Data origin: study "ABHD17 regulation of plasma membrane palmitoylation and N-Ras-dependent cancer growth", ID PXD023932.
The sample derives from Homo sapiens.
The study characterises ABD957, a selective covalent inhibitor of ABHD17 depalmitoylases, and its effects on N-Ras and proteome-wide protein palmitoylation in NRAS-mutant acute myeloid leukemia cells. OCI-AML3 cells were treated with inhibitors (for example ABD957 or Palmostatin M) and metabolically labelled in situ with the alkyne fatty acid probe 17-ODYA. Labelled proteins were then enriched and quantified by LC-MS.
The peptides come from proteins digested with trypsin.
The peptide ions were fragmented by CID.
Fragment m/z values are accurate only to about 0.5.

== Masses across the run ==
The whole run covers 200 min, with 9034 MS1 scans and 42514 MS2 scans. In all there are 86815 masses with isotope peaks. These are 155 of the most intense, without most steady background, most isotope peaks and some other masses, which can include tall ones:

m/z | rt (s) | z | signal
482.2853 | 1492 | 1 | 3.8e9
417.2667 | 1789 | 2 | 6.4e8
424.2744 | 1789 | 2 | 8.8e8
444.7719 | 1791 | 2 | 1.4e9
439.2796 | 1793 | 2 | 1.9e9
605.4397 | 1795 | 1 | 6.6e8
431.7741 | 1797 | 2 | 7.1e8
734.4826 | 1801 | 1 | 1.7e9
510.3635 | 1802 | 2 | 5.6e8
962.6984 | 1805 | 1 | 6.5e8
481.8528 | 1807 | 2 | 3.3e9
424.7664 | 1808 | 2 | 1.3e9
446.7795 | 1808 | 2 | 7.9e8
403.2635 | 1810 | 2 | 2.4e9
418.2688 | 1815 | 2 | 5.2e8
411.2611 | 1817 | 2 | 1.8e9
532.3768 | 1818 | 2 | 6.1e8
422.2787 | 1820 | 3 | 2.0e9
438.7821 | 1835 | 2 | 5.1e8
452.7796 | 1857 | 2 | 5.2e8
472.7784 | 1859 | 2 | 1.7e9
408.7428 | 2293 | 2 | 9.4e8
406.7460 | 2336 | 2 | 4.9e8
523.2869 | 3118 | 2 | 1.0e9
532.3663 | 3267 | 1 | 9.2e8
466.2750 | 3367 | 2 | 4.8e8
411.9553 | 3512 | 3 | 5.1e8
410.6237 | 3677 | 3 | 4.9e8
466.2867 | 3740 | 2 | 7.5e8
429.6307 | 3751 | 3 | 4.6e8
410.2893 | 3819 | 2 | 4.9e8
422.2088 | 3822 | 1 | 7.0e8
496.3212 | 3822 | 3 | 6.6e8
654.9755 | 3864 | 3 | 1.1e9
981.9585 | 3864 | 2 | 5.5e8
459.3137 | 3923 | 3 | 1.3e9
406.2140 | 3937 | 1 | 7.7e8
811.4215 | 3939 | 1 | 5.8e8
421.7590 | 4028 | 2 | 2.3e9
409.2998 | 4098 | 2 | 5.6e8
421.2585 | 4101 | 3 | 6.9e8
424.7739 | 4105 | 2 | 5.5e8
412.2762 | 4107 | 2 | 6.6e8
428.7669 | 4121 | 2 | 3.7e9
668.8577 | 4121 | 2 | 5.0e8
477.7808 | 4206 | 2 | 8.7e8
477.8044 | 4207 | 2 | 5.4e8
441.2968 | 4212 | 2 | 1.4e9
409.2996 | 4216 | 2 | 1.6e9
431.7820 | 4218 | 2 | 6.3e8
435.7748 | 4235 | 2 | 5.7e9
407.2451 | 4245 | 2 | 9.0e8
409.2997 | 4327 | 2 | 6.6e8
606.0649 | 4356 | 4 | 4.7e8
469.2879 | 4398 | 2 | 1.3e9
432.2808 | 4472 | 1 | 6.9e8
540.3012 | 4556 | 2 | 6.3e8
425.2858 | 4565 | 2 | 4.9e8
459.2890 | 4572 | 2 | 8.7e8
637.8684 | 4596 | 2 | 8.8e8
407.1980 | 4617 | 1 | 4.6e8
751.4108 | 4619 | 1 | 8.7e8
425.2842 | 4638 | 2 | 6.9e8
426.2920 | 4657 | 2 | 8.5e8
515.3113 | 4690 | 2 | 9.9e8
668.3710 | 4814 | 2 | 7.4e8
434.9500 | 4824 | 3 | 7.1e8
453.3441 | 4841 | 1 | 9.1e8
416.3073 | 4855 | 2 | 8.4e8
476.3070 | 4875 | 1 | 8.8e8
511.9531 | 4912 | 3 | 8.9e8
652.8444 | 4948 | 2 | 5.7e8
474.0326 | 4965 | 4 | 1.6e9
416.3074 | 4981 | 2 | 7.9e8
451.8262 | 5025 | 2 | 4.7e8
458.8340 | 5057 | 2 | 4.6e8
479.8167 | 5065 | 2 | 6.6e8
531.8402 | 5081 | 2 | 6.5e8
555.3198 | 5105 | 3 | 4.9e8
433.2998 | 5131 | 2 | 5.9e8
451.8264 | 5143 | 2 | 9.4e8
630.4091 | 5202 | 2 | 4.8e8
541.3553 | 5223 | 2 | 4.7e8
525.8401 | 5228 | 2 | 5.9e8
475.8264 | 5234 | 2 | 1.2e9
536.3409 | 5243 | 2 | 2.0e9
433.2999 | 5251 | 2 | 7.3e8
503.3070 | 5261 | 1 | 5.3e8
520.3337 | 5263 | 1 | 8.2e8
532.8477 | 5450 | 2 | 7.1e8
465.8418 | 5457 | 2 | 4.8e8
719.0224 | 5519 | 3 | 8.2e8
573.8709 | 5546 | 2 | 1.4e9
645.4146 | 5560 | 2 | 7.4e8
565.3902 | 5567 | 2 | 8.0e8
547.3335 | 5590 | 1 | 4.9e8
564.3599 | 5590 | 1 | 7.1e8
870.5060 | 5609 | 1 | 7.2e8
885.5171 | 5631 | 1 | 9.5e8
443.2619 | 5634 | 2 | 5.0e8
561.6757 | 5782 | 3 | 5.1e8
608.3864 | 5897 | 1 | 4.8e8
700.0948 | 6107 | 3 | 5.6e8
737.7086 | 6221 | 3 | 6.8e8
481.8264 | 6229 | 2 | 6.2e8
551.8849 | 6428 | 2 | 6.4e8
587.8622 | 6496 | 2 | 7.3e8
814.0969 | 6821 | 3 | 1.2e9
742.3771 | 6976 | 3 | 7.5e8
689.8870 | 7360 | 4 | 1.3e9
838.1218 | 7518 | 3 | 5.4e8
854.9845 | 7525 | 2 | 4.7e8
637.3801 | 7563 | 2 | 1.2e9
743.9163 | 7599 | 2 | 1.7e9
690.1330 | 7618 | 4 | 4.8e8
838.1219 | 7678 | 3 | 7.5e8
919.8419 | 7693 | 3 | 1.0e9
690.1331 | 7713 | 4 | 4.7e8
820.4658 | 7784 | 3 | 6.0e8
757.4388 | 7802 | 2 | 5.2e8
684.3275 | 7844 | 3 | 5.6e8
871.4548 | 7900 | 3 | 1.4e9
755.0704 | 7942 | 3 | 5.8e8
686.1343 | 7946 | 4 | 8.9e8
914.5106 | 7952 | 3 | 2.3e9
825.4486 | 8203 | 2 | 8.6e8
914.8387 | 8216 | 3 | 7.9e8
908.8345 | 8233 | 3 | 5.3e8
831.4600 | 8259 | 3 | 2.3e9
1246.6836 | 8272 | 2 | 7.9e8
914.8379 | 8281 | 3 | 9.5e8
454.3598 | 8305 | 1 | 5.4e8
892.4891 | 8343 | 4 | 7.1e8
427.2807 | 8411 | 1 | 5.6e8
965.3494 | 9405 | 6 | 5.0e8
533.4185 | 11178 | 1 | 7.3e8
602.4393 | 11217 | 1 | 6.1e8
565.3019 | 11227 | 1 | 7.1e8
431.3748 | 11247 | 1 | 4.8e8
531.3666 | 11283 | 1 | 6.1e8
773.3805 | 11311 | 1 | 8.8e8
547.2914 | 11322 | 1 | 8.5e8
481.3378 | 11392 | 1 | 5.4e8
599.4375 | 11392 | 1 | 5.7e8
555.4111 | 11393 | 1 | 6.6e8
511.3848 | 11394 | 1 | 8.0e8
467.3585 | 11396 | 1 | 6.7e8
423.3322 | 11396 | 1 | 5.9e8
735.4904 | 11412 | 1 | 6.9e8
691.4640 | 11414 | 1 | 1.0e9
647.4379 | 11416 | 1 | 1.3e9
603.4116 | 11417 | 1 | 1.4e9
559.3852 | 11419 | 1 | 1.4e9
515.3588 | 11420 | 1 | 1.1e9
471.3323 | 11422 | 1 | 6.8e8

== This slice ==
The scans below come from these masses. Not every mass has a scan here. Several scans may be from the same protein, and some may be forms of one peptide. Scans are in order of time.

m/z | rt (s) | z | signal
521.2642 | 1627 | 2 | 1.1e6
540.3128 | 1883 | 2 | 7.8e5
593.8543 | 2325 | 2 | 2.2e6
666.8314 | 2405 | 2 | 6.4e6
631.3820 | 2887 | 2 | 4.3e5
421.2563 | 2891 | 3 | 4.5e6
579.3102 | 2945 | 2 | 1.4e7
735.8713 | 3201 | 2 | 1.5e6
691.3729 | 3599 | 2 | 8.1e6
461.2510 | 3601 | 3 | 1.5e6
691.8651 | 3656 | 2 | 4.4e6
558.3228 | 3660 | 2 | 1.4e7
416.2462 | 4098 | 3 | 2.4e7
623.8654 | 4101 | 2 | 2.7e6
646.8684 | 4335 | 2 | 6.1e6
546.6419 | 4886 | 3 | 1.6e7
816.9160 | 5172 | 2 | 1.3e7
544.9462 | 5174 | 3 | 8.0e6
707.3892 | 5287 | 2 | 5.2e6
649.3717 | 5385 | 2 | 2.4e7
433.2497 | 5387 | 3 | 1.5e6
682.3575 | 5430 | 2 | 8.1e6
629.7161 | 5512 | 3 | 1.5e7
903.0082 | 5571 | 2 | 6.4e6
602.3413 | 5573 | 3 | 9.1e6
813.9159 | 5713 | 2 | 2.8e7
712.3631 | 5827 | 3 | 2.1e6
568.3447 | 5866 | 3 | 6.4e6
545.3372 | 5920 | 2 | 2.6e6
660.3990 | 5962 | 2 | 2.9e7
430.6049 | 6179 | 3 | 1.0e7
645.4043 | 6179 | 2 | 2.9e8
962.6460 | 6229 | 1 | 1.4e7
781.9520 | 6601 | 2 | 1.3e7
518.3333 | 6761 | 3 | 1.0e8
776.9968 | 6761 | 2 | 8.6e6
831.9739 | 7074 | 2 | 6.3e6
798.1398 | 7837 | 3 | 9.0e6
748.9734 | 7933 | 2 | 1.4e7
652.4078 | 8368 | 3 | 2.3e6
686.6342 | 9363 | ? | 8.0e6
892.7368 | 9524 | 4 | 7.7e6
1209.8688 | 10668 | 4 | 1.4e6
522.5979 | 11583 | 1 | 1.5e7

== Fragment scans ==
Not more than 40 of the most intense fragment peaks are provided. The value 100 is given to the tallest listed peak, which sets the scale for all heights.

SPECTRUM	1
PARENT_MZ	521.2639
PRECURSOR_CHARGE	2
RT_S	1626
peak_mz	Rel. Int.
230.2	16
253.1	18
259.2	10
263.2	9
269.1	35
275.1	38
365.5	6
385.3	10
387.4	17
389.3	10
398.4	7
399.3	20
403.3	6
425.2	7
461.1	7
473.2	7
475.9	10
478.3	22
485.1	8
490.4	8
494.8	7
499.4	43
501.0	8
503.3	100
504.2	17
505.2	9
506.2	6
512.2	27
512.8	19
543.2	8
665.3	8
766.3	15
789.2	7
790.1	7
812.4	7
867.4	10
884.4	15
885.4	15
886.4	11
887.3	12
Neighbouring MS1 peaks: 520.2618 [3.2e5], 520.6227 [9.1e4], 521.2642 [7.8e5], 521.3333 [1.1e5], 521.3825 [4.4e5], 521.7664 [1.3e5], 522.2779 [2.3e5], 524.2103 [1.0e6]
Fragment annotation:
478.3 → y4
665.3 → b4
766.3 → b5
867.4 → b6
259.2 → y2-NH3
461.1 → y4-NH3
512.2 → parent-H2O^2+
Peptide matches: {"(+229.16)-SSC(+57.02)TTTR": 0.98}
Protein: Tumor necrosis factor receptor superfamily member 10D (TNFRSF10D, Q9UBN6)

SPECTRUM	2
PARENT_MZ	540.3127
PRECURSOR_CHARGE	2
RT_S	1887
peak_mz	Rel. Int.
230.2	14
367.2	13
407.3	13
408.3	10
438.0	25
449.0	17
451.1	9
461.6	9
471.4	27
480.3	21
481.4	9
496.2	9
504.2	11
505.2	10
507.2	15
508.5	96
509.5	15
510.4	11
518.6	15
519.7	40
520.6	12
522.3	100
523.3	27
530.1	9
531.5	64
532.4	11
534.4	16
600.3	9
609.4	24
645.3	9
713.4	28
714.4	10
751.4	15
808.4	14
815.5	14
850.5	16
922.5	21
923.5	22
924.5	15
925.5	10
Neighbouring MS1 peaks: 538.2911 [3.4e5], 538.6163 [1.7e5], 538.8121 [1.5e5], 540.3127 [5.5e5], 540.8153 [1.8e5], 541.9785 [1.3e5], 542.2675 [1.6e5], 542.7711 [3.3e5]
Fragment annotation:
471.4 → y5
600.3 → y6
713.4 → y7
367.2 → b1
480.3 → b2
609.4 → b3
751.4 → b5
808.4 → b6
531.5 → parent-H2O^2+
714.4 → y7 13C
Peptide matches: {"(+229.16)-HLEAAGPR": 0.99}
Protein: Transmembrane channel-like protein 6 (TMC6, Q7Z403)

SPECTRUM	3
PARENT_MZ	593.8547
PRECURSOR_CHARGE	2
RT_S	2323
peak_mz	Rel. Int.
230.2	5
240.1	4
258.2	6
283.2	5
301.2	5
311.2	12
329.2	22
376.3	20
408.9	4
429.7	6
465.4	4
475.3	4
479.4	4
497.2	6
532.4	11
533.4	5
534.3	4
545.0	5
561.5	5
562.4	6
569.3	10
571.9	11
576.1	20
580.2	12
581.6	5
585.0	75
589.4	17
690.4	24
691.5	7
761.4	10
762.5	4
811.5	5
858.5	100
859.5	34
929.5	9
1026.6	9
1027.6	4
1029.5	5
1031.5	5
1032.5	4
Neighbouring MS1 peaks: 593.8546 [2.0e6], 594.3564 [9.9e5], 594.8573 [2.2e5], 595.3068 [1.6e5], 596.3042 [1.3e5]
Fragment annotation:
376.3 → y1
475.3 → y2
690.4 → y4
497.2 → b4
811.5 → b7
479.4 → b4-H2O
585.0 → parent-H2O^2+
691.5 → y4 13C
Peptide matches: {"(+42.01)-QNVINTVK(+229.16)": 0.98}
Protein: Ubiquitin-like-conjugating enzyme ATG3 (ATG3, Q9NT62)

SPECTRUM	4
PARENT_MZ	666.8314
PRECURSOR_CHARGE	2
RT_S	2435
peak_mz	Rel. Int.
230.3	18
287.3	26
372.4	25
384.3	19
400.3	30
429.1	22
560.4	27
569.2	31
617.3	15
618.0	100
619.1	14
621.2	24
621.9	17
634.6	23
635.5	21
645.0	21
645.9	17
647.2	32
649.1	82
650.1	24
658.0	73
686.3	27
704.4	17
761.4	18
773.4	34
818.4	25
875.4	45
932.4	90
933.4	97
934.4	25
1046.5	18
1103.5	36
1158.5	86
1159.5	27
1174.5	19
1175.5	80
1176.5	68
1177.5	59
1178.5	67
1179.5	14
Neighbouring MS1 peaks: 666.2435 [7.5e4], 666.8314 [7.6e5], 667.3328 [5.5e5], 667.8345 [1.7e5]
Fragment annotation:
773.4 → y9
933.4 → y10
1046.5 → y11
287.3 → b1
400.3 → b2
560.4 → b3
647.2 → b4
704.4 → b5
761.4 → b6
818.4 → b7
875.4 → b8
932.4 → b9
1158.5 → b11
372.4 → a2
686.3 → y8 or b5-H2O
658.0 → parent-H2O^2+
934.4 → y10 13C
1159.5 → b11 13C
Peptide matches: {"(+229.16)-GIC(+57.02)SGGGGGPER": 0.99}
Protein: Tumor necrosis factor receptor superfamily member 10D (TNFRSF10D, Q9UBN6)

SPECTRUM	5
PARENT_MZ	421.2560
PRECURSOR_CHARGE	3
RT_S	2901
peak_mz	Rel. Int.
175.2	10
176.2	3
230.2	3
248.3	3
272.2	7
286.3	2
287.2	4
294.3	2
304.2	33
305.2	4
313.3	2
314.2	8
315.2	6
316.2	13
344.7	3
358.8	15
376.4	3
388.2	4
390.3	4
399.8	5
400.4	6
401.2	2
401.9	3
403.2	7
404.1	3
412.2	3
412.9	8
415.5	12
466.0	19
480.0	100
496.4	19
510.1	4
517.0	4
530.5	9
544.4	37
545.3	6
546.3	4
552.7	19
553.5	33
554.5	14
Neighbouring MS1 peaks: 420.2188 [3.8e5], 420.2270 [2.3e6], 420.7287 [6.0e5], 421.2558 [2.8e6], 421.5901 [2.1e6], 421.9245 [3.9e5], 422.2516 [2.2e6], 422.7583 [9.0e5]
Fragment annotation:
175.2 → y1
390.3 → y3
530.5 → b3
358.8 → b5^2+
544.4 → b8^2+
415.5 → parent-H2O^3+
Peptide matches: {"TK(+229.16)AVSRSQR": 0.90}
Protein: Histone H2A.Z (H2AZ1, P0C0S5)

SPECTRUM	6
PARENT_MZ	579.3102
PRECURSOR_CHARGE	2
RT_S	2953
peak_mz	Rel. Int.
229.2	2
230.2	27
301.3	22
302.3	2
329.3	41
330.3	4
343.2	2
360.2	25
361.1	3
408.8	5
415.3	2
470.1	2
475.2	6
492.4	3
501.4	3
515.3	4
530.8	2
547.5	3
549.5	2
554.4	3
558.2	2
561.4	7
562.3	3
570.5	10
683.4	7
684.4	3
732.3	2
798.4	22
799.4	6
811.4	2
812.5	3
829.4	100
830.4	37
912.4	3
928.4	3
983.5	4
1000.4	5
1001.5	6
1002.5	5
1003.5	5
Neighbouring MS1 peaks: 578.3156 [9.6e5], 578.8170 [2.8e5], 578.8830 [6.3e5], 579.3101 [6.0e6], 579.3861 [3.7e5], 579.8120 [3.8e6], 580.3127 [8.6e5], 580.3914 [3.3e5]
Fragment annotation:
360.2 → y3
475.2 → y4
732.3 → y7
829.4 → y8
415.3 → y8^2+
329.3 → b1
554.4 → b4
683.4 → b5
798.4 → b6
912.4 → b7
983.5 → b8
343.2 → y3-NH3
811.4 → y8-H2O
301.3 → a1
570.5 → parent-H2O^2+
361.1 → y3 13C
684.4 → b5 13C
799.4 → b6 13C
830.4 → y8 13C
Peptide matches: {"(+229.16)-VPGAEDNAR": 0.99}
Protein: Tumor necrosis factor receptor superfamily member 10D (TNFRSF10D, Q9UBN6)

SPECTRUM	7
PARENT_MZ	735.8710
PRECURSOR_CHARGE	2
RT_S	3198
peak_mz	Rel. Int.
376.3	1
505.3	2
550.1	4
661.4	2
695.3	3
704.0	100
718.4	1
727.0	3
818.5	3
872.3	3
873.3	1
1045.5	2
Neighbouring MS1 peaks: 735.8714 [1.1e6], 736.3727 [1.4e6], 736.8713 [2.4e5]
Fragment annotation:
376.3 → y1
505.3 → y2
727.0 → parent-H2O^2+
Peptide matches: {"(+229.16)-C(+57.02)M(+15.99)NSVEEK(+229.16)": 0.90}
Protein: Lysosomal-associated transmembrane protein 5 (LAPTM5, Q13571)

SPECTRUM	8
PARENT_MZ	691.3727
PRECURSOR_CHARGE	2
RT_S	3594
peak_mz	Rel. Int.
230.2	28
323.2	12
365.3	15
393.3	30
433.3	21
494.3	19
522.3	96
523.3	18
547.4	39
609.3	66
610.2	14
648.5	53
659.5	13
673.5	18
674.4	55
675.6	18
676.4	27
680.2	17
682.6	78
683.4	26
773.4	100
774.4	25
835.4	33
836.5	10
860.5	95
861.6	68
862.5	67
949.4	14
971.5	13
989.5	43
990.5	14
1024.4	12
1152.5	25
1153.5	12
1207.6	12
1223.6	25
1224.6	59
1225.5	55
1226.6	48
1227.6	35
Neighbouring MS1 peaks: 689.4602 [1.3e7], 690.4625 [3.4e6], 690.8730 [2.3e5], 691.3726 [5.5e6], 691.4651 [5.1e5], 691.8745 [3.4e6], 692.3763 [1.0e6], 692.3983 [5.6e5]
Fragment annotation:
433.3 → y2
547.4 → y3
676.4 → y4
773.4 → y5
860.5 → y6
989.5 → y7
393.3 → b1
522.3 → b2
609.3 → b3
835.4 → b5
949.4 → b6
971.5 → y7-H2O
365.3 → a1
494.3 → a2
682.6 → parent-H2O^2+
523.3 → b2 13C
610.2 → b3 13C
774.4 → y5 13C
836.5 → b5 13C
990.5 → y7 13C
Peptide matches: {"(+229.16)-YESPENGK(+229.16)": 0.99}
Protein: Myeloid cell nuclear differentiation antigen (MNDA, P41218)

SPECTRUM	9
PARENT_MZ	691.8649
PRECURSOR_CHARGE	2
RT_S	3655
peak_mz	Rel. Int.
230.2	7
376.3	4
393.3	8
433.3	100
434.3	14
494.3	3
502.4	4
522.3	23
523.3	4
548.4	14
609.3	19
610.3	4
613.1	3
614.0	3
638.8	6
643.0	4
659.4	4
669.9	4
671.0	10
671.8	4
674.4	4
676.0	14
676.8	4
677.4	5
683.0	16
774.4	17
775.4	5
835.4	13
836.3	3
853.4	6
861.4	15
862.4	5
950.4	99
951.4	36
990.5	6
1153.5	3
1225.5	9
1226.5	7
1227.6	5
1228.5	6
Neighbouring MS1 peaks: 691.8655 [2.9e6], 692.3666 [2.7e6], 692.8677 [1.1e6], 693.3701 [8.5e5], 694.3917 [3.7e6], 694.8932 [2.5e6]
Relative to scan 8, this peptide measures about 0.98 Da heavier. Recurring here: scan 8's b1, b2, b3, b5 and y2.
Fragment annotation:
376.3 → y1
433.3 → y2
548.4 → y3
677.4 → y4
774.4 → y5
861.4 → y6
393.3 → b1
522.3 → b2
609.3 → b3
835.4 → b5
950.4 → b6
659.4 → y4-H2O
494.3 → a2
683.0 → parent-H2O^2+
434.3 → y2 13C
523.3 → b2 13C
610.3 → b3 13C
775.4 → y5 13C
836.3 → b5 13C
862.4 → y6 13C
951.4 → b6 13C
Peptide matches: {"(+229.16)-YESPEN(+0.98)GK(+229.16)": 0.99}
Protein: Myeloid cell nuclear differentiation antigen (MNDA, P41218)

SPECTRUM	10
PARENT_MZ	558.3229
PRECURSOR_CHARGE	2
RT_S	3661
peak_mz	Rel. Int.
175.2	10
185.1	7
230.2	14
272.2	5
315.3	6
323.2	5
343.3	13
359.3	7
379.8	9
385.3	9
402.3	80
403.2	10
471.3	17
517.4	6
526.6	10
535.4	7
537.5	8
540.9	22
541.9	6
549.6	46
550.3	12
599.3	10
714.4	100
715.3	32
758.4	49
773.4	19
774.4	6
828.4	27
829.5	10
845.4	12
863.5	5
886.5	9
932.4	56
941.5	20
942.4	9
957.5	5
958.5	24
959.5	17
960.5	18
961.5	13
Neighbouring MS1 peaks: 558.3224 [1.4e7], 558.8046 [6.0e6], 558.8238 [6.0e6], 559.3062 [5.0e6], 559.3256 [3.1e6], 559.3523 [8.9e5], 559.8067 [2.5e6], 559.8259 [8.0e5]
Fragment annotation:
175.2 → y1
402.3 → y3
517.4 → y4
323.2 → y5^2+
773.4 → y6
343.3 → b1
471.3 → b2
599.3 → b3
714.4 → b4
828.4 → b5
941.5 → b6
385.3 → y3-NH3
315.3 → a1
549.6 → parent-H2O^2+
550.3 → parent-NH3^2+
403.2 → y3 13C
715.3 → b4 13C
774.4 → y6 13C
829.5 → b5 13C
942.4 → b6 13C
Peptide matches: {"(+229.16)-LQQDNIR": 0.99}
Protein: Transmembrane channel-like protein 6 (TMC6, Q7Z403)

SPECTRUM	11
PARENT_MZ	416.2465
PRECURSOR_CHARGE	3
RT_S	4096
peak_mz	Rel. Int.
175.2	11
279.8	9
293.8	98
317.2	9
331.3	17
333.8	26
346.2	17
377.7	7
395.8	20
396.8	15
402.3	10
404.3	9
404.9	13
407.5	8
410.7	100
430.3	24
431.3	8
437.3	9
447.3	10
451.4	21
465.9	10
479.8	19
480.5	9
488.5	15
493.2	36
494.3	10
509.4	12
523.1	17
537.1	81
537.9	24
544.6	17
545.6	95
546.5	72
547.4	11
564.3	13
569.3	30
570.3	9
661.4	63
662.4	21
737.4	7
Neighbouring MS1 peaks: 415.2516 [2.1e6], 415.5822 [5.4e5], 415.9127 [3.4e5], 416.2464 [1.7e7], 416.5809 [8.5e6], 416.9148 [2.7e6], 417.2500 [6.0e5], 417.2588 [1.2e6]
Fragment annotation:
175.2 → y1
346.2 → y3
493.2 → y4
564.3 → y5
661.4 → y6
331.3 → y6^2+
465.9 → y8^2+
317.2 → b1
430.3 → b2
293.8 → b3^2+
377.7 → b5^2+
451.4 → b6^2+
479.8 → b7^2+
537.1 → b8^2+
569.3 → b3-NH3
737.4 → b5-NH3
402.3 → a2
431.3 → b2 13C
494.3 → y4 13C
570.3 → b3-NH3 13C
662.4 → y6 13C
Peptide matches: {"(+229.16)-SLRPAFGNR": 0.99}
Protein: Carbohydrate sulfotransferase 13 (CHST13, Q8NET6)

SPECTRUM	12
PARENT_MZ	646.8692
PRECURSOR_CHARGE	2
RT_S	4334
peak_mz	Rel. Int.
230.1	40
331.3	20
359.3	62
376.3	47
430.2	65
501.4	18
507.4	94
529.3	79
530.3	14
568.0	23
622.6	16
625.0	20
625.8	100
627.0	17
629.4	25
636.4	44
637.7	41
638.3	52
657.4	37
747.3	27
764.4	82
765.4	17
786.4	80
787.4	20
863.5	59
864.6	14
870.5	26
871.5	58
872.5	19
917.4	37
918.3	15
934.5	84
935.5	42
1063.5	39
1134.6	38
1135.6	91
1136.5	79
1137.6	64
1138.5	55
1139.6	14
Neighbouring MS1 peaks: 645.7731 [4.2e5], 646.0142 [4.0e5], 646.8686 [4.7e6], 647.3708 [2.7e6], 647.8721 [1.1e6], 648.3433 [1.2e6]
Fragment annotation:
376.3 → y1
507.4 → y2
636.4 → y3
764.4 → y4
863.5 → y5
934.5 → y6
359.3 → b1
430.2 → b2
529.3 → b3
657.4 → b4
786.4 → b5
917.4 → b6
747.3 → y4-NH3
331.3 → a1
501.4 → a3
629.4 → a4
637.7 → parent-H2O^2+
530.3 → b3 13C
765.4 → y4 13C
787.4 → b5 13C
864.6 → y5 13C
918.3 → b6 13C
935.5 → y6 13C
Peptide matches: {"(+229.16)-EAVQEMK(+229.16)": 0.99}
Protein: Syntaxin-10 (STX10, O60499)

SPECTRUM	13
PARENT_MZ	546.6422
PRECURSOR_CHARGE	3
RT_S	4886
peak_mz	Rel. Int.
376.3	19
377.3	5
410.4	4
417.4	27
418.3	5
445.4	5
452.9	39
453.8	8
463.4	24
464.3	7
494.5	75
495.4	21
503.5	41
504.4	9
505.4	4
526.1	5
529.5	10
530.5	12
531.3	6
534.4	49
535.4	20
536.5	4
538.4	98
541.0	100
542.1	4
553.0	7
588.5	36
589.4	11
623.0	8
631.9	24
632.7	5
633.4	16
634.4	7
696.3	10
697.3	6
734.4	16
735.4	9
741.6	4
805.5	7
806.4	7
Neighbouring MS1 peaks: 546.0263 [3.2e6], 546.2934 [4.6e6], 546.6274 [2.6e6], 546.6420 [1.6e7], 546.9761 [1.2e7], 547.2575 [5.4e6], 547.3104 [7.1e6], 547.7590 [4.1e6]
Fragment annotation:
376.3 → y1
463.4 → y2
534.4 → y3
633.4 → y4
734.4 → y5
805.5 → y6
696.3 → b4
417.4 → b5^2+
452.9 → b6^2+
503.5 → b7^2+
553.0 → b8^2+
588.5 → b9^2+
631.9 → b10^2+
623.0 → b10-H2O^2+
541.0 → parent-H2O^3+
377.3 → y1 13C
464.3 → y2 13C
535.4 → y3 13C
634.4 → y4 13C
735.4 → y5 13C
Peptide matches: {"(+229.16)-STMFHATVASK(+229.16)": 0.99}
Protein: Myeloid cell nuclear differentiation antigen (MNDA, P41218)

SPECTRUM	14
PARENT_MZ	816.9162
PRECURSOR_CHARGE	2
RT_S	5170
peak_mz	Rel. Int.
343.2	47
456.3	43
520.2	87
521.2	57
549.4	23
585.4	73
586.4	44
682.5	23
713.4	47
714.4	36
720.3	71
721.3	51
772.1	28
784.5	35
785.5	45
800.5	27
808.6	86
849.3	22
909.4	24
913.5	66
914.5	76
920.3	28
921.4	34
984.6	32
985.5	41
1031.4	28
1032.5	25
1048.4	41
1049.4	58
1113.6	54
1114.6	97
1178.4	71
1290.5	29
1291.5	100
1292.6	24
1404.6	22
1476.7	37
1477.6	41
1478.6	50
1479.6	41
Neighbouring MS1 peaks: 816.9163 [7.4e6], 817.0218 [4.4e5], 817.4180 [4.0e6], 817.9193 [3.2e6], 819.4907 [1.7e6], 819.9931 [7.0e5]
Fragment annotation:
520.2 → y4
720.3 → y6
849.3 → y7
920.3 → y8
1048.4 → y9
1290.5 → y11
343.2 → b1
456.3 → b2
585.4 → b3
713.4 → b4
784.5 → b5
913.5 → b6
984.6 → b7
1113.6 → b8
1031.4 → y9-NH3
Peptide matches: {"(+229.16)-LLEQAEAEGC(+57.02)QR": 0.99}
Protein: Tumor necrosis factor receptor superfamily member 10D (TNFRSF10D, Q9UBN6)

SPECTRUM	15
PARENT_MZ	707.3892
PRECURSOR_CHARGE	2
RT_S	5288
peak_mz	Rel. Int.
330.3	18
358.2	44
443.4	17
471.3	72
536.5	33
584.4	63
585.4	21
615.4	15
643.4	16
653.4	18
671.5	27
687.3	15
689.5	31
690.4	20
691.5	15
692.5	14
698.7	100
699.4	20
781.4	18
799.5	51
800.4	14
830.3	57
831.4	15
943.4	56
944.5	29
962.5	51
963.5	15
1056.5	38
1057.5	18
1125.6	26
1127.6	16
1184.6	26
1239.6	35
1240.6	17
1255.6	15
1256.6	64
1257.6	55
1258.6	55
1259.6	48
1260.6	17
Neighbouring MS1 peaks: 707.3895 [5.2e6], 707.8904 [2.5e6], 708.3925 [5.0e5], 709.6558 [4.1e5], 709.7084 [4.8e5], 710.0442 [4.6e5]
Fragment annotation:
615.4 → y4
830.3 → y6
943.4 → y7
1056.5 → y8
1127.6 → y9
358.2 → b2
471.3 → b3
584.4 → b4
671.5 → b5
799.5 → b6
962.5 → b7
1125.6 → b8
1239.6 → b9
653.4 → b5-H2O
781.4 → b6-H2O
330.3 → a2
443.4 → a3
643.4 → a5
698.7 → parent-H2O^2+
585.4 → b4 13C
800.4 → b6 13C
831.4 → y6 13C
963.5 → b7 13C
1057.5 → y8 13C
1240.6 → b9 13C
Peptide matches: {"(+229.16)-GAIISQYYNR": 0.99}
Protein: Transmembrane channel-like protein 6 (TMC6, Q7Z403)

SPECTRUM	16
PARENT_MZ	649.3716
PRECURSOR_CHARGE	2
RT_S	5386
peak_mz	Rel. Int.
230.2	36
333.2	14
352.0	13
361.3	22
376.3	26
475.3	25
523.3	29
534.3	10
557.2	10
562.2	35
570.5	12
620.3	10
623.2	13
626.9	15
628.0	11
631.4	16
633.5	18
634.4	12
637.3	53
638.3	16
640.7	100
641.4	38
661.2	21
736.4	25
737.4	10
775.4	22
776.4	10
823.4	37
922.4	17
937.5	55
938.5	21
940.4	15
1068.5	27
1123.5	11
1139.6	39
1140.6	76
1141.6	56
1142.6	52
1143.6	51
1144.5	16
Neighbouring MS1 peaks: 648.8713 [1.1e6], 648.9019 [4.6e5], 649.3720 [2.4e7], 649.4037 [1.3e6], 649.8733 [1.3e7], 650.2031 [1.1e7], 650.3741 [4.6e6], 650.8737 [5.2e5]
Fragment annotation:
376.3 → y1
523.3 → y2
637.3 → y3
736.4 → y4
823.4 → y5
937.5 → y6
361.3 → b1
475.3 → b2
562.2 → b3
661.2 → b4
775.4 → b5
922.4 → b6
620.3 → y3-NH3
333.2 → a1
534.3 → a3
640.7 → parent-H2O^2+
638.3 → y3 13C
737.4 → y4 13C
776.4 → b5 13C
938.5 → y6 13C
Peptide matches: {"(+229.16)-MNSVNFK(+229.16)": 0.99}
Protein: Interleukin-10 receptor subunit beta (IL10RB, Q08334)

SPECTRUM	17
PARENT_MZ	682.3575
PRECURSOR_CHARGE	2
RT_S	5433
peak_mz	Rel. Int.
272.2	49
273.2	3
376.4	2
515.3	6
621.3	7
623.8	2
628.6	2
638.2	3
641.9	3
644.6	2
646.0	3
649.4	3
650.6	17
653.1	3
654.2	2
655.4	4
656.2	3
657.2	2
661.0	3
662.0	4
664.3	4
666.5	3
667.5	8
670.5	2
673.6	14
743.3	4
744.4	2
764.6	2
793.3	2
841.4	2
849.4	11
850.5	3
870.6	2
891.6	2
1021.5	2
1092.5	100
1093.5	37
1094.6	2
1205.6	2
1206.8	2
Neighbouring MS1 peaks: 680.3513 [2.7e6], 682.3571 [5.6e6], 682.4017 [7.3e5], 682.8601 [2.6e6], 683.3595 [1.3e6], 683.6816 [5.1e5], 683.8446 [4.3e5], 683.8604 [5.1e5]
Fragment annotation:
272.2 → y2
515.3 → y4
743.3 → y6
1021.5 → y8
621.3 → b3
849.4 → b5
1092.5 → b7
841.4 → y7-NH3
673.6 → parent-H2O^2+
850.5 → b5 13C
1093.5 → b7 13C
Peptide matches: {"(+229.16)-LYDLDQDPR": 0.90}
Protein: Carbohydrate sulfotransferase 13 (CHST13, Q8NET6)

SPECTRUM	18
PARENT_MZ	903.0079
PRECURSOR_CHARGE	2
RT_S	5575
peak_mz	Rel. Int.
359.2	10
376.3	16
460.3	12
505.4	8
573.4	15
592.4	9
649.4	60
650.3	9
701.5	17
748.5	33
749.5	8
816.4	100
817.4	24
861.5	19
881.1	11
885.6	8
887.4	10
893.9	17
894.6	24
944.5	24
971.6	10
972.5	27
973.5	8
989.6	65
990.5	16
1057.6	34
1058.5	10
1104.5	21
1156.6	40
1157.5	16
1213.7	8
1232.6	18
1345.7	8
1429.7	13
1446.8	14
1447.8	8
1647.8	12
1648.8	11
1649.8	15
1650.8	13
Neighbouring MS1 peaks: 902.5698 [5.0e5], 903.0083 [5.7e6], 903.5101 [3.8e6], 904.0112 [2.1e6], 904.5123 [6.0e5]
Fragment annotation:
376.3 → y1
505.4 → y2
592.4 → y3
649.4 → y4
748.5 → y5
861.5 → y6
989.6 → y7
1104.5 → y8
1232.6 → y9
1345.7 → y10
1446.8 → y11
359.2 → b1
460.3 → b2
573.4 → b3
701.5 → b4
816.4 → b5
944.5 → b6
1057.6 → b7
1156.6 → b8
1213.7 → b9
1429.7 → b11
971.6 → y7-H2O
972.5 → y7-NH3
893.9 → parent-H2O^2+
650.3 → y4 13C
749.5 → y5 13C
817.4 → b5 13C
973.5 → y7-NH3 13C
990.5 → y7 13C
1058.5 → b7 13C
1157.5 → b8 13C
1447.8 → y11 13C
Peptide matches: {"(+229.16)-ETIQDQLVGSEK(+229.16)": 0.99}
Protein: Tumor necrosis factor receptor superfamily member 10D (TNFRSF10D, Q9UBN6)

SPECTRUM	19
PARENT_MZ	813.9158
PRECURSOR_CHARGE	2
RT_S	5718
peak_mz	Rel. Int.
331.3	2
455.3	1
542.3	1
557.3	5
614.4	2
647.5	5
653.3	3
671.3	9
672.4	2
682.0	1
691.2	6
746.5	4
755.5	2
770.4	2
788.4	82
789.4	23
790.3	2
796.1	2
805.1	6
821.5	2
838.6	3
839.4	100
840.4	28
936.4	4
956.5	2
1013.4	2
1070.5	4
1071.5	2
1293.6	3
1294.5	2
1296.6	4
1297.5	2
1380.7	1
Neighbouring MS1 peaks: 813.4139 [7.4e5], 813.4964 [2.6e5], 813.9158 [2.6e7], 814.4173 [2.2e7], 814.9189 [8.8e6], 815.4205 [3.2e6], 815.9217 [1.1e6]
Fragment annotation:
691.2 → y6
788.4 → y7
956.5 → y9
1013.4 → y10
1070.5 → y11
1296.6 → y13
557.3 → b3
614.4 → b4
671.3 → b5
839.4 → b7
936.4 → b8
1293.6 → b11
1380.7 → b12
770.4 → y7-H2O
653.3 → b5-H2O
821.5 → b7-H2O
805.1 → parent-H2O^2+
672.4 → b5 13C
789.4 → y7 13C
840.4 → b7 13C
1071.5 → y11 13C
1294.5 → b11 13C
1297.5 → y13 13C
Peptide matches: {"(+229.16)-TPEGGPAPPPYSEV": 0.99}
Protein: Lysosomal-associated transmembrane protein 5 (LAPTM5, Q13571)

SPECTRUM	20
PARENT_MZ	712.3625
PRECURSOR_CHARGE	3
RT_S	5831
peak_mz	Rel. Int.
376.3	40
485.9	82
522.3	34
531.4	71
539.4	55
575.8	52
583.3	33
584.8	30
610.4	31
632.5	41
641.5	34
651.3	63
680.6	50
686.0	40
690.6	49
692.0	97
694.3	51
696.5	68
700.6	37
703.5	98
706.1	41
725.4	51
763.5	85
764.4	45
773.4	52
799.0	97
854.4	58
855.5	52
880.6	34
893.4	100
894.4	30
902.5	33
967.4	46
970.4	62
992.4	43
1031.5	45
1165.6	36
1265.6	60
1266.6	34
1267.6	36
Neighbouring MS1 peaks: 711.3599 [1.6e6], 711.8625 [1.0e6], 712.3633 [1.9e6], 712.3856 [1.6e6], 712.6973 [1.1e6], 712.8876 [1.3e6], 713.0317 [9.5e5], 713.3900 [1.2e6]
Fragment annotation:
376.3 → y1
539.4 → y2
610.4 → y3
725.4 → y4
854.4 → y5
967.4 → y6
1165.6 → y8
583.3 → y8^2+
970.4 → b6
485.9 → b6^2+
584.8 → b8^2+
641.5 → b9^2+
706.1 → b10^2+
763.5 → b11^2+
799.0 → b12^2+
880.6 → b13^2+
Peptide matches: {"(+229.16)-FPEDHDPTIEDAYK(+229.16)": 0.99}
Protein: GTP-binding protein Rit1 (RIT1, Q92963)

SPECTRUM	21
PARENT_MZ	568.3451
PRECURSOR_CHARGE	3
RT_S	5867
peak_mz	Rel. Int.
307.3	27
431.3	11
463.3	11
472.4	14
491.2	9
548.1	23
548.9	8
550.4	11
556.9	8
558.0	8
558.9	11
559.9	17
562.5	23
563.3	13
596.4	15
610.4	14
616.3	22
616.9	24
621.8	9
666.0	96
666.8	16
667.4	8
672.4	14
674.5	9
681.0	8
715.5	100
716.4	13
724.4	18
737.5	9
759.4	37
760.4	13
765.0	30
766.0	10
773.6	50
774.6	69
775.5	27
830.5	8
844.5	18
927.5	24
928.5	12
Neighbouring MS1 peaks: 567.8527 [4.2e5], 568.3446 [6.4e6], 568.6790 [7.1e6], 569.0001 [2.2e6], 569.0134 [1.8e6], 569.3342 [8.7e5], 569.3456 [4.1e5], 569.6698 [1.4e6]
Fragment annotation:
472.4 → y4
672.4 → y6
759.4 → y7
830.5 → y8
927.5 → y9
681.0 → y12^2+
307.3 → b3^2+
559.9 → b8^2+
616.3 → b9^2+
666.0 → b10^2+
715.5 → b11^2+
765.0 → b12^2+
596.4 → b3-NH3
562.5 → parent-H2O^3+
760.4 → y7 13C
928.5 → y9 13C
Peptide matches: {"(+229.16)-LNRYPASSLVVVR": 0.99}
Protein: Transmembrane protein 59 (TMEM59, Q9BXS4)

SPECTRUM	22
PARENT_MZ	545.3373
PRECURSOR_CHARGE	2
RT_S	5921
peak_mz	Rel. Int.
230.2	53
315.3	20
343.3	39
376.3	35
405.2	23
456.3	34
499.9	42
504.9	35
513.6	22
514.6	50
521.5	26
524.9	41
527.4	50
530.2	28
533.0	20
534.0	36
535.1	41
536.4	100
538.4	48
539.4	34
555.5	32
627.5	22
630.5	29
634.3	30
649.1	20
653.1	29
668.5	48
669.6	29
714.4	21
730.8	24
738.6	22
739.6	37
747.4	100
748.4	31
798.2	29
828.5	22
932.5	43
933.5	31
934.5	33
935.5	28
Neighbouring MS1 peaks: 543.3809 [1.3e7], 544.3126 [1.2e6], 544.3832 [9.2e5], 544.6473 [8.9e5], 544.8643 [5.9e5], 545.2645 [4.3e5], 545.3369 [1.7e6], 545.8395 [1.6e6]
Fragment annotation:
535.1 → y4
634.3 → y5
747.4 → y6
343.3 → b1
456.3 → b2
555.5 → b3
668.5 → b4
828.5 → b5
405.2 → y3-NH3
315.3 → a1
527.4 → a3
536.4 → parent-H2O^2+
748.4 → y6 13C
Peptide matches: {"(+229.16)-IIVLC(+57.02)SR": 0.99}
Protein: Interleukin-17 receptor A (IL17RA, Q96F46)

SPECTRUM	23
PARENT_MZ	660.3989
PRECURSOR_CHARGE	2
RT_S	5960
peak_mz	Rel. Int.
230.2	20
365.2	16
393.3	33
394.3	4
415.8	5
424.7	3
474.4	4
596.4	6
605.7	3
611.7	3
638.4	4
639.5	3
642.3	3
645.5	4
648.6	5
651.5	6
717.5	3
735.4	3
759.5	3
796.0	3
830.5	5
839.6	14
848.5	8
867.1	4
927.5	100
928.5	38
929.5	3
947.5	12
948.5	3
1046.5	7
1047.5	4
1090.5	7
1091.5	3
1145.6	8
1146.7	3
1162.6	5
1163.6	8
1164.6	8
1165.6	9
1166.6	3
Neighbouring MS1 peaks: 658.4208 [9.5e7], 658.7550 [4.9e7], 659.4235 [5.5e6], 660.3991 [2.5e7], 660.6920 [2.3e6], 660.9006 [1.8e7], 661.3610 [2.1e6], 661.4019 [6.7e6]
Fragment annotation:
759.5 → y7
415.8 → y8^2+
927.5 → y9
393.3 → b1
735.4 → b5
848.5 → b6
947.5 → b7
1046.5 → b8
1145.6 → b9
717.5 → b5-H2O
365.2 → a1
651.5 → parent-H2O^2+
394.3 → b1 13C
928.5 → y9 13C
948.5 → b7 13C
1047.5 → b8 13C
1146.7 → b9 13C
Peptide matches: {"(+229.16)-YPASSLVVVR": 0.99}
Protein: Transmembrane protein 59 (TMEM59, Q9BXS4)

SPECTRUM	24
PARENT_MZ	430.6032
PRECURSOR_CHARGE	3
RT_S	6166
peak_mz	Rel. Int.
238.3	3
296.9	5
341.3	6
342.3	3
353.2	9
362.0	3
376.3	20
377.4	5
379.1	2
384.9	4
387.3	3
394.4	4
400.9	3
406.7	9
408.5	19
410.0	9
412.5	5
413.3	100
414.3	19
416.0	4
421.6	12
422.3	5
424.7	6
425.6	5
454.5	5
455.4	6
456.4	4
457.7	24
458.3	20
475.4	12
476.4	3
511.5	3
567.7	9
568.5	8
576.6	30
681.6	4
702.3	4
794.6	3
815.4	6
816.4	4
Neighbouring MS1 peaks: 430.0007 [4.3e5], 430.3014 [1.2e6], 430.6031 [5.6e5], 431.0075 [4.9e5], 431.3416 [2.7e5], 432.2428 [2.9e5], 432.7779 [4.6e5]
Fragment annotation:
376.3 → y1
475.4 → y2
815.4 → b5
408.5 → b5^2+
457.7 → b6^2+ or y6^2+
476.4 → y2 13C
Peptide matches: {"(+229.16)-M(+15.99)PLLDVK(+229.16)": 0.90}
Protein: Small integral membrane protein 29 (SMIM29, Q86T20)

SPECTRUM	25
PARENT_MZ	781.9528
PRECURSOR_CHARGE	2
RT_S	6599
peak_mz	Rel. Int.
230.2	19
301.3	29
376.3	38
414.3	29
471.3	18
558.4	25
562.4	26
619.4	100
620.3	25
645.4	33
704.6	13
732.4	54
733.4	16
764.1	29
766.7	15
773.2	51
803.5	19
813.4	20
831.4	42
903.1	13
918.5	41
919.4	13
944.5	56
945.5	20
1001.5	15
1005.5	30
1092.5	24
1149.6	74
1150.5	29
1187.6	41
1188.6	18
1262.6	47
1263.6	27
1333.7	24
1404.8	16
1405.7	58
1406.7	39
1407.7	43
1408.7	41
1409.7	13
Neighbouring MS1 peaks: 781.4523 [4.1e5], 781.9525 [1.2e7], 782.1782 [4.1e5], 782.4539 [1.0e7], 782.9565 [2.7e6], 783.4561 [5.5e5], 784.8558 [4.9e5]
Fragment annotation:
376.3 → y1
562.4 → y3
619.4 → y4
732.4 → y5
918.5 → y6
1005.5 → y7
1092.5 → y8
1149.6 → y9
1262.6 → y10
301.3 → b1
414.3 → b2
471.3 → b3
558.4 → b4
645.4 → b5
831.4 → b6
944.5 → b7
1001.5 → b8
1187.6 → b10
813.4 → b6-H2O
803.5 → a6
773.2 → parent-H2O^2+
620.3 → y4 13C
733.4 → y5 13C
919.4 → y6 13C
945.5 → b7 13C
1150.5 → y9 13C
1188.6 → b10 13C
1263.6 → y10 13C
Peptide matches: {"(+229.16)-ALGSSWLGGEK(+229.16)": 0.99}
Protein: Carbohydrate sulfotransferase 13 (CHST13, Q8NET6)

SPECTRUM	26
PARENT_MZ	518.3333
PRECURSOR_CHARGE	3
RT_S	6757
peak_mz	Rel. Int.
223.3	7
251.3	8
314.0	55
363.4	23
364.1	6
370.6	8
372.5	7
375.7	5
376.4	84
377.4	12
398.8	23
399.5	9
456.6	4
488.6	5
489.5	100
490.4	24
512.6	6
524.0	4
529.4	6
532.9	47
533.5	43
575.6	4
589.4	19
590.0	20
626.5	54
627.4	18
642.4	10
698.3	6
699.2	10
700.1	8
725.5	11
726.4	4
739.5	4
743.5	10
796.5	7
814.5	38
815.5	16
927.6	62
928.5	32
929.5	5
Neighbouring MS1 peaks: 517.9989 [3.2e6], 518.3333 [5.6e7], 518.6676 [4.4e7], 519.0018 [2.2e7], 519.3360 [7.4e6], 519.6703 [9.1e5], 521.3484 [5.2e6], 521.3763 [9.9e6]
Fragment annotation:
376.4 → y1
489.5 → y2
626.5 → y3
314.0 → y3^2+
739.5 → y4
370.6 → y4^2+
456.6 → y6^2+
529.4 → b3
642.4 → b4
743.5 → b5
372.5 → b5^2+
814.5 → b6
927.6 → b7
532.9 → b8^2+
725.5 → b5-H2O
363.4 → b5-H2O^2+
796.5 → b6-H2O
398.8 → b6-H2O^2+
524.0 → b8-H2O^2+
377.4 → y1 13C
490.4 → y2 13C
627.4 → y3 13C
726.4 → b5-H2O 13C
815.5 → b6 13C
928.5 → b7 13C
Peptide matches: {"(+229.16)-ELGITALHIK(+229.16)": 0.99}
Protein: Small ribosomal subunit protein uS11 (RPS14, P62263)

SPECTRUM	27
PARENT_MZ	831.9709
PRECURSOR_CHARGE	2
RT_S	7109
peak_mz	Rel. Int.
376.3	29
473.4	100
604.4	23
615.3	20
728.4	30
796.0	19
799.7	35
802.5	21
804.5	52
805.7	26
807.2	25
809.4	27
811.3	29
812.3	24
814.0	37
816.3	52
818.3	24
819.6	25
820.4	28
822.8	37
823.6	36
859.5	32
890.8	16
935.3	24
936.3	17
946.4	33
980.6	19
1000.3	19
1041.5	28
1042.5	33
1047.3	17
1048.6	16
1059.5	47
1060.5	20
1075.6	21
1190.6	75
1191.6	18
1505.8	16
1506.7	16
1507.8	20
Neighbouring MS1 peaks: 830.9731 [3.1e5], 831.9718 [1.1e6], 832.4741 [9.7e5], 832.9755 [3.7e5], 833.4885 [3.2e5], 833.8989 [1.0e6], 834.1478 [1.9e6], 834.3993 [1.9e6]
Fragment annotation:
376.3 → y1
473.4 → y2
604.4 → y3
804.5 → y5
1048.6 → y7
615.3 → b3
728.4 → b4
859.5 → b5
946.4 → b6
1059.5 → b7
1190.6 → b8
1041.5 → b7-H2O
822.8 → parent-H2O^2+
1060.5 → b7 13C
1191.6 → b8 13C
Peptide matches: {"(+229.16)-QEQLMSLMPK(+229.16)": 0.99}
Protein: Transmembrane protein 59 (TMEM59, Q9BXS4)

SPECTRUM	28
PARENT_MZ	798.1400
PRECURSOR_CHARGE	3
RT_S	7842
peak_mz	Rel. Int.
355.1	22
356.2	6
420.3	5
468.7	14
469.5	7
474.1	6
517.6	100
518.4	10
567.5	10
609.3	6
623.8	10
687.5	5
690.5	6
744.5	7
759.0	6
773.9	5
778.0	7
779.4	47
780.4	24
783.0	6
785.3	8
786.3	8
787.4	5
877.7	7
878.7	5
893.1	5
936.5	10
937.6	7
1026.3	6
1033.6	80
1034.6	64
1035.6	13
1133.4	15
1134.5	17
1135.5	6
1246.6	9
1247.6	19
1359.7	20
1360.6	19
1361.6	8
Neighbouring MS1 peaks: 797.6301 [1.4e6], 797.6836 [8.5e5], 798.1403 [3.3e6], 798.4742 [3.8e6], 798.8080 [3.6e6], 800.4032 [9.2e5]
Fragment annotation:
420.3 → y5^2+
936.5 → y6
468.7 → y6^2+
1033.6 → y7
517.6 → y7^2+
759.0 → y12^2+
609.3 → b3
779.4 → b5
1133.4 → b9
567.5 → b9^2+
1246.6 → b10
623.8 → b10^2+
1359.7 → b11
780.4 → b5 13C
937.6 → y6 13C
1034.6 → y7 13C
1360.6 → b11 13C
Peptide matches: {"(+229.16)-YTDGLPAADLIPPPLK(+229.16)PR": 0.99}
Protein: Interleukin-17 receptor A (IL17RA, Q96F46)

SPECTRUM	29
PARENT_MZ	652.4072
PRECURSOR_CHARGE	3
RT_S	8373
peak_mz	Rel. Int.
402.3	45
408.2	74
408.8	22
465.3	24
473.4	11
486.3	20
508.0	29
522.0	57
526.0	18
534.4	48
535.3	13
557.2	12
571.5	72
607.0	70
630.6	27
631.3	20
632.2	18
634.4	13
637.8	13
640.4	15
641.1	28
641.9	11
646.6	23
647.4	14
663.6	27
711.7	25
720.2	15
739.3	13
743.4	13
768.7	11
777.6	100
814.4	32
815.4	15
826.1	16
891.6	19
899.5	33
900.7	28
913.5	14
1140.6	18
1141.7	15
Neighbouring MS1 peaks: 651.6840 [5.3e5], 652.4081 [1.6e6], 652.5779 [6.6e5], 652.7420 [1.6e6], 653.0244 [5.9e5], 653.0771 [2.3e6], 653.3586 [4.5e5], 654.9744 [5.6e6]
Fragment annotation:
402.3 → y3
630.6 → y5
743.4 → y6
814.4 → y7
913.5 → y8
1140.6 → y10
465.3 → b4^2+
522.0 → b5^2+
571.5 → b6^2+
607.0 → b7^2+
663.6 → b8^2+
720.2 → b9^2+
777.6 → b10^2+
768.7 → b10-H2O^2+
408.2 → y7^2+ or b3^2+
646.6 → parent-H2O^3+
Peptide matches: {"(+229.16)-K(+229.16)LDNLVAILDINR": 0.99}
Protein: Transketolase (TKT, P29401)

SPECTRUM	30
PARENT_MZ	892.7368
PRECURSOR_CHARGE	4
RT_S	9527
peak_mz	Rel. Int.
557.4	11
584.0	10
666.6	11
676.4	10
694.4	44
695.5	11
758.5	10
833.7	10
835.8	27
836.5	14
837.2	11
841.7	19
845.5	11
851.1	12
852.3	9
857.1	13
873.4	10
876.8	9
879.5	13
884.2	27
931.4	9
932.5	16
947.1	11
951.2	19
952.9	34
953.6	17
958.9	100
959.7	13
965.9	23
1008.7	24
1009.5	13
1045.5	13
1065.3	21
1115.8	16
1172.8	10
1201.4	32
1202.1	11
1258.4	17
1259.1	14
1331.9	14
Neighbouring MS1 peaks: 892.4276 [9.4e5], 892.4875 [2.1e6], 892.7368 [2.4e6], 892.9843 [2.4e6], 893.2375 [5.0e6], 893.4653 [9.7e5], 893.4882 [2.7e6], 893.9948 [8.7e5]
Fragment annotation: -
Peptide matches: unknown

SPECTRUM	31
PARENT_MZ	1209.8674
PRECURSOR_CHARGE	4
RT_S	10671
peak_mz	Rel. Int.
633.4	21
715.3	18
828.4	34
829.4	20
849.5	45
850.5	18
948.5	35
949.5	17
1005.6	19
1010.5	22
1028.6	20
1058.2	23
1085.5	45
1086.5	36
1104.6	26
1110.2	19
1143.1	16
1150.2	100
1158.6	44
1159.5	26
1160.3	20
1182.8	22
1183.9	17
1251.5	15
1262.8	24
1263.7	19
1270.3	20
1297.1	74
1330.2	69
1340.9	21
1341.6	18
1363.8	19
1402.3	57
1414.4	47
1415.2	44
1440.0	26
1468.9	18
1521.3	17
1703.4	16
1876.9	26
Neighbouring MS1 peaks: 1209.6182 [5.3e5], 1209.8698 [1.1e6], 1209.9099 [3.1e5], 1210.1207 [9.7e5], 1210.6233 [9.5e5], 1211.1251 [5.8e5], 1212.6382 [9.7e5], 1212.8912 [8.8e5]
Fragment annotation:
633.4 → y4
849.5 → y6
948.5 → y7
1262.8 → y20^2+
1340.9 → y22^2+
1414.4 → y23^2+
1143.1 → y29^3+
1270.3 → y33^3+
715.3 → b4
828.4 → b5
1028.6 → b7
1010.5 → b7-H2O
1085.5 → b8 or y8
1182.8 → y19^2+ or b9
829.4 → b5 13C
850.5 → y6 13C
949.5 → y7 13C
Peptide matches: {"(+229.16)-EEQVISLGPQVAEGENVFGVC(+57.02)HIFASFNDTFVHVTDLSGK(+229.16) as its M+1 isotope": 0.80}
Protein: Small ribosomal subunit protein uS11 (RPS14, P62263), if the peptide is right

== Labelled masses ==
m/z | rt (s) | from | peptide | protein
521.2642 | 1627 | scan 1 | (+229.16)-SSC(+57.02)TTTR | TNFRSF10D
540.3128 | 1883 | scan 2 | (+229.16)-HLEAAGPR | TMC6
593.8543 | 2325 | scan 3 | (+42.01)-QNVINTVK(+229.16) | ATG3
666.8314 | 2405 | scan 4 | (+229.16)-GIC(+57.02)SGGGGGPER | TNFRSF10D
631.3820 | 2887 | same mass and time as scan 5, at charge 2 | TK(+229.16)AVSRSQR | H2AZ1
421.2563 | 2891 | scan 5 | TK(+229.16)AVSRSQR | H2AZ1
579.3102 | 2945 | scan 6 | (+229.16)-VPGAEDNAR | TNFRSF10D
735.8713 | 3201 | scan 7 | (+229.16)-C(+57.02)M(+15.99)NSVEEK(+229.16) | LAPTM5
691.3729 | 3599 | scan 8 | (+229.16)-YESPENGK(+229.16) | MNDA
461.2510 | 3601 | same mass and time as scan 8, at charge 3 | (+229.16)-YESPENGK(+229.16) | MNDA
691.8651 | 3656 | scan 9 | (+229.16)-YESPEN(+0.98)GK(+229.16) | MNDA
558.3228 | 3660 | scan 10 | (+229.16)-LQQDNIR | TMC6
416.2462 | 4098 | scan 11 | (+229.16)-SLRPAFGNR | CHST13
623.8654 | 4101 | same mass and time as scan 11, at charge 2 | (+229.16)-SLRPAFGNR | CHST13
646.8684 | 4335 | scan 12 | (+229.16)-EAVQEMK(+229.16) | STX10
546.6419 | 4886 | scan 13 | (+229.16)-STMFHATVASK(+229.16) | MNDA
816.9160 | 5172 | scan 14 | (+229.16)-LLEQAEAEGC(+57.02)QR | TNFRSF10D
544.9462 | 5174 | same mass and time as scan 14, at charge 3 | (+229.16)-LLEQAEAEGC(+57.02)QR | TNFRSF10D
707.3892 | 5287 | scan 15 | (+229.16)-GAIISQYYNR | TMC6
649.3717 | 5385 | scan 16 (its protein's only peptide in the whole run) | (+229.16)-MNSVNFK(+229.16) | IL10RB (rests on one peptide)
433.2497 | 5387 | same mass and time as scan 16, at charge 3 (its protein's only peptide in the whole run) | (+229.16)-MNSVNFK(+229.16) | IL10RB (rests on one peptide)
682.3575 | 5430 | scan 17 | (+229.16)-LYDLDQDPR | CHST13
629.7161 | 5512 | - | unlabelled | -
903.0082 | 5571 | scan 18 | (+229.16)-ETIQDQLVGSEK(+229.16) | TNFRSF10D
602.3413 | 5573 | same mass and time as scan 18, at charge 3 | (+229.16)-ETIQDQLVGSEK(+229.16) | TNFRSF10D
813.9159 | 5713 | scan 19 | (+229.16)-TPEGGPAPPPYSEV | LAPTM5
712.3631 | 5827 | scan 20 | (+229.16)-FPEDHDPTIEDAYK(+229.16) | RIT1
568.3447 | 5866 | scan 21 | (+229.16)-LNRYPASSLVVVR | TMEM59
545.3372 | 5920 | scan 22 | (+229.16)-IIVLC(+57.02)SR | IL17RA
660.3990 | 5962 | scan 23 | (+229.16)-YPASSLVVVR | TMEM59
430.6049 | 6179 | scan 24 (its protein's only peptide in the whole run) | (+229.16)-M(+15.99)PLLDVK(+229.16) | SMIM29 (rests on one peptide)
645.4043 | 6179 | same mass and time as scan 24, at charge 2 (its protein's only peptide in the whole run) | (+229.16)-M(+15.99)PLLDVK(+229.16) | SMIM29 (rests on one peptide)
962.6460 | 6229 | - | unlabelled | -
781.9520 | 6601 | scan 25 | (+229.16)-ALGSSWLGGEK(+229.16) | CHST13
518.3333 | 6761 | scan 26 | (+229.16)-ELGITALHIK(+229.16) | RPS14
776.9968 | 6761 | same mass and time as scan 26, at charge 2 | (+229.16)-ELGITALHIK(+229.16) | RPS14
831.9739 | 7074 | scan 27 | (+229.16)-QEQLMSLMPK(+229.16) | TMEM59
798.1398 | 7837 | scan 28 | (+229.16)-YTDGLPAADLIPPPLK(+229.16)PR | IL17RA
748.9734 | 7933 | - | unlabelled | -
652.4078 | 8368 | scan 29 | (+229.16)-K(+229.16)LDNLVAILDINR | TKT
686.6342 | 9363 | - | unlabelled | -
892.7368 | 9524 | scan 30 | unlabelled | -
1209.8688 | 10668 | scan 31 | (+229.16)-EEQVISLGPQVAEGENVFGVC(+57.02)HIFASFNDTFVHVTDLSGK(+229.16) as its M+1 isotope (uncertain) | RPS14, if the peptide is right
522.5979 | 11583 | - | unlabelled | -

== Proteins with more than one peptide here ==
- Scans 1, 4, 6, 14 and 18: 5 peptides of Tumor necrosis factor receptor superfamily member 10D (TNFRSF10D, Q9UBN6). These scans cover residues 129-135, 242-253, 268-276, 317-328 and 360-371 of its 386 residues.
- Scans 2, 10 and 15: 3 peptides of Transmembrane channel-like protein 6 (TMC6, Q7Z403). These scans cover residues 95-104, 399-405 and 700-707 of its 805 residues.
- Scans 7 and 19: 2 peptides of Lysosomal-associated transmembrane protein 5 (LAPTM5, Q13571). These scans cover residues 218-225 and 249-262 of its 262 residues.
- Scans 8, 9 and 13: 2 peptides of Myeloid cell nuclear differentiation antigen (MNDA, P41218). These scans cover residues 225-243 of its 407 residues.
- Scans 11, 17 and 25: 3 peptides of Carbohydrate sulfotransferase 13 (CHST13, Q8NET6). These scans cover residues 29-48 and 55-63 of its 341 residues.
- Scans 21, 23 and 27: 3 peptides of Transmembrane protein 59 (TMEM59, Q9BXS4). These scans cover residues 128-137 and 288-300 of its 323 residues.
- Scans 22 and 28: 2 peptides of Interleukin-17 receptor A (IL17RA, Q96F46). These scans cover residues 361-378 and 443-449 of its 866 residues.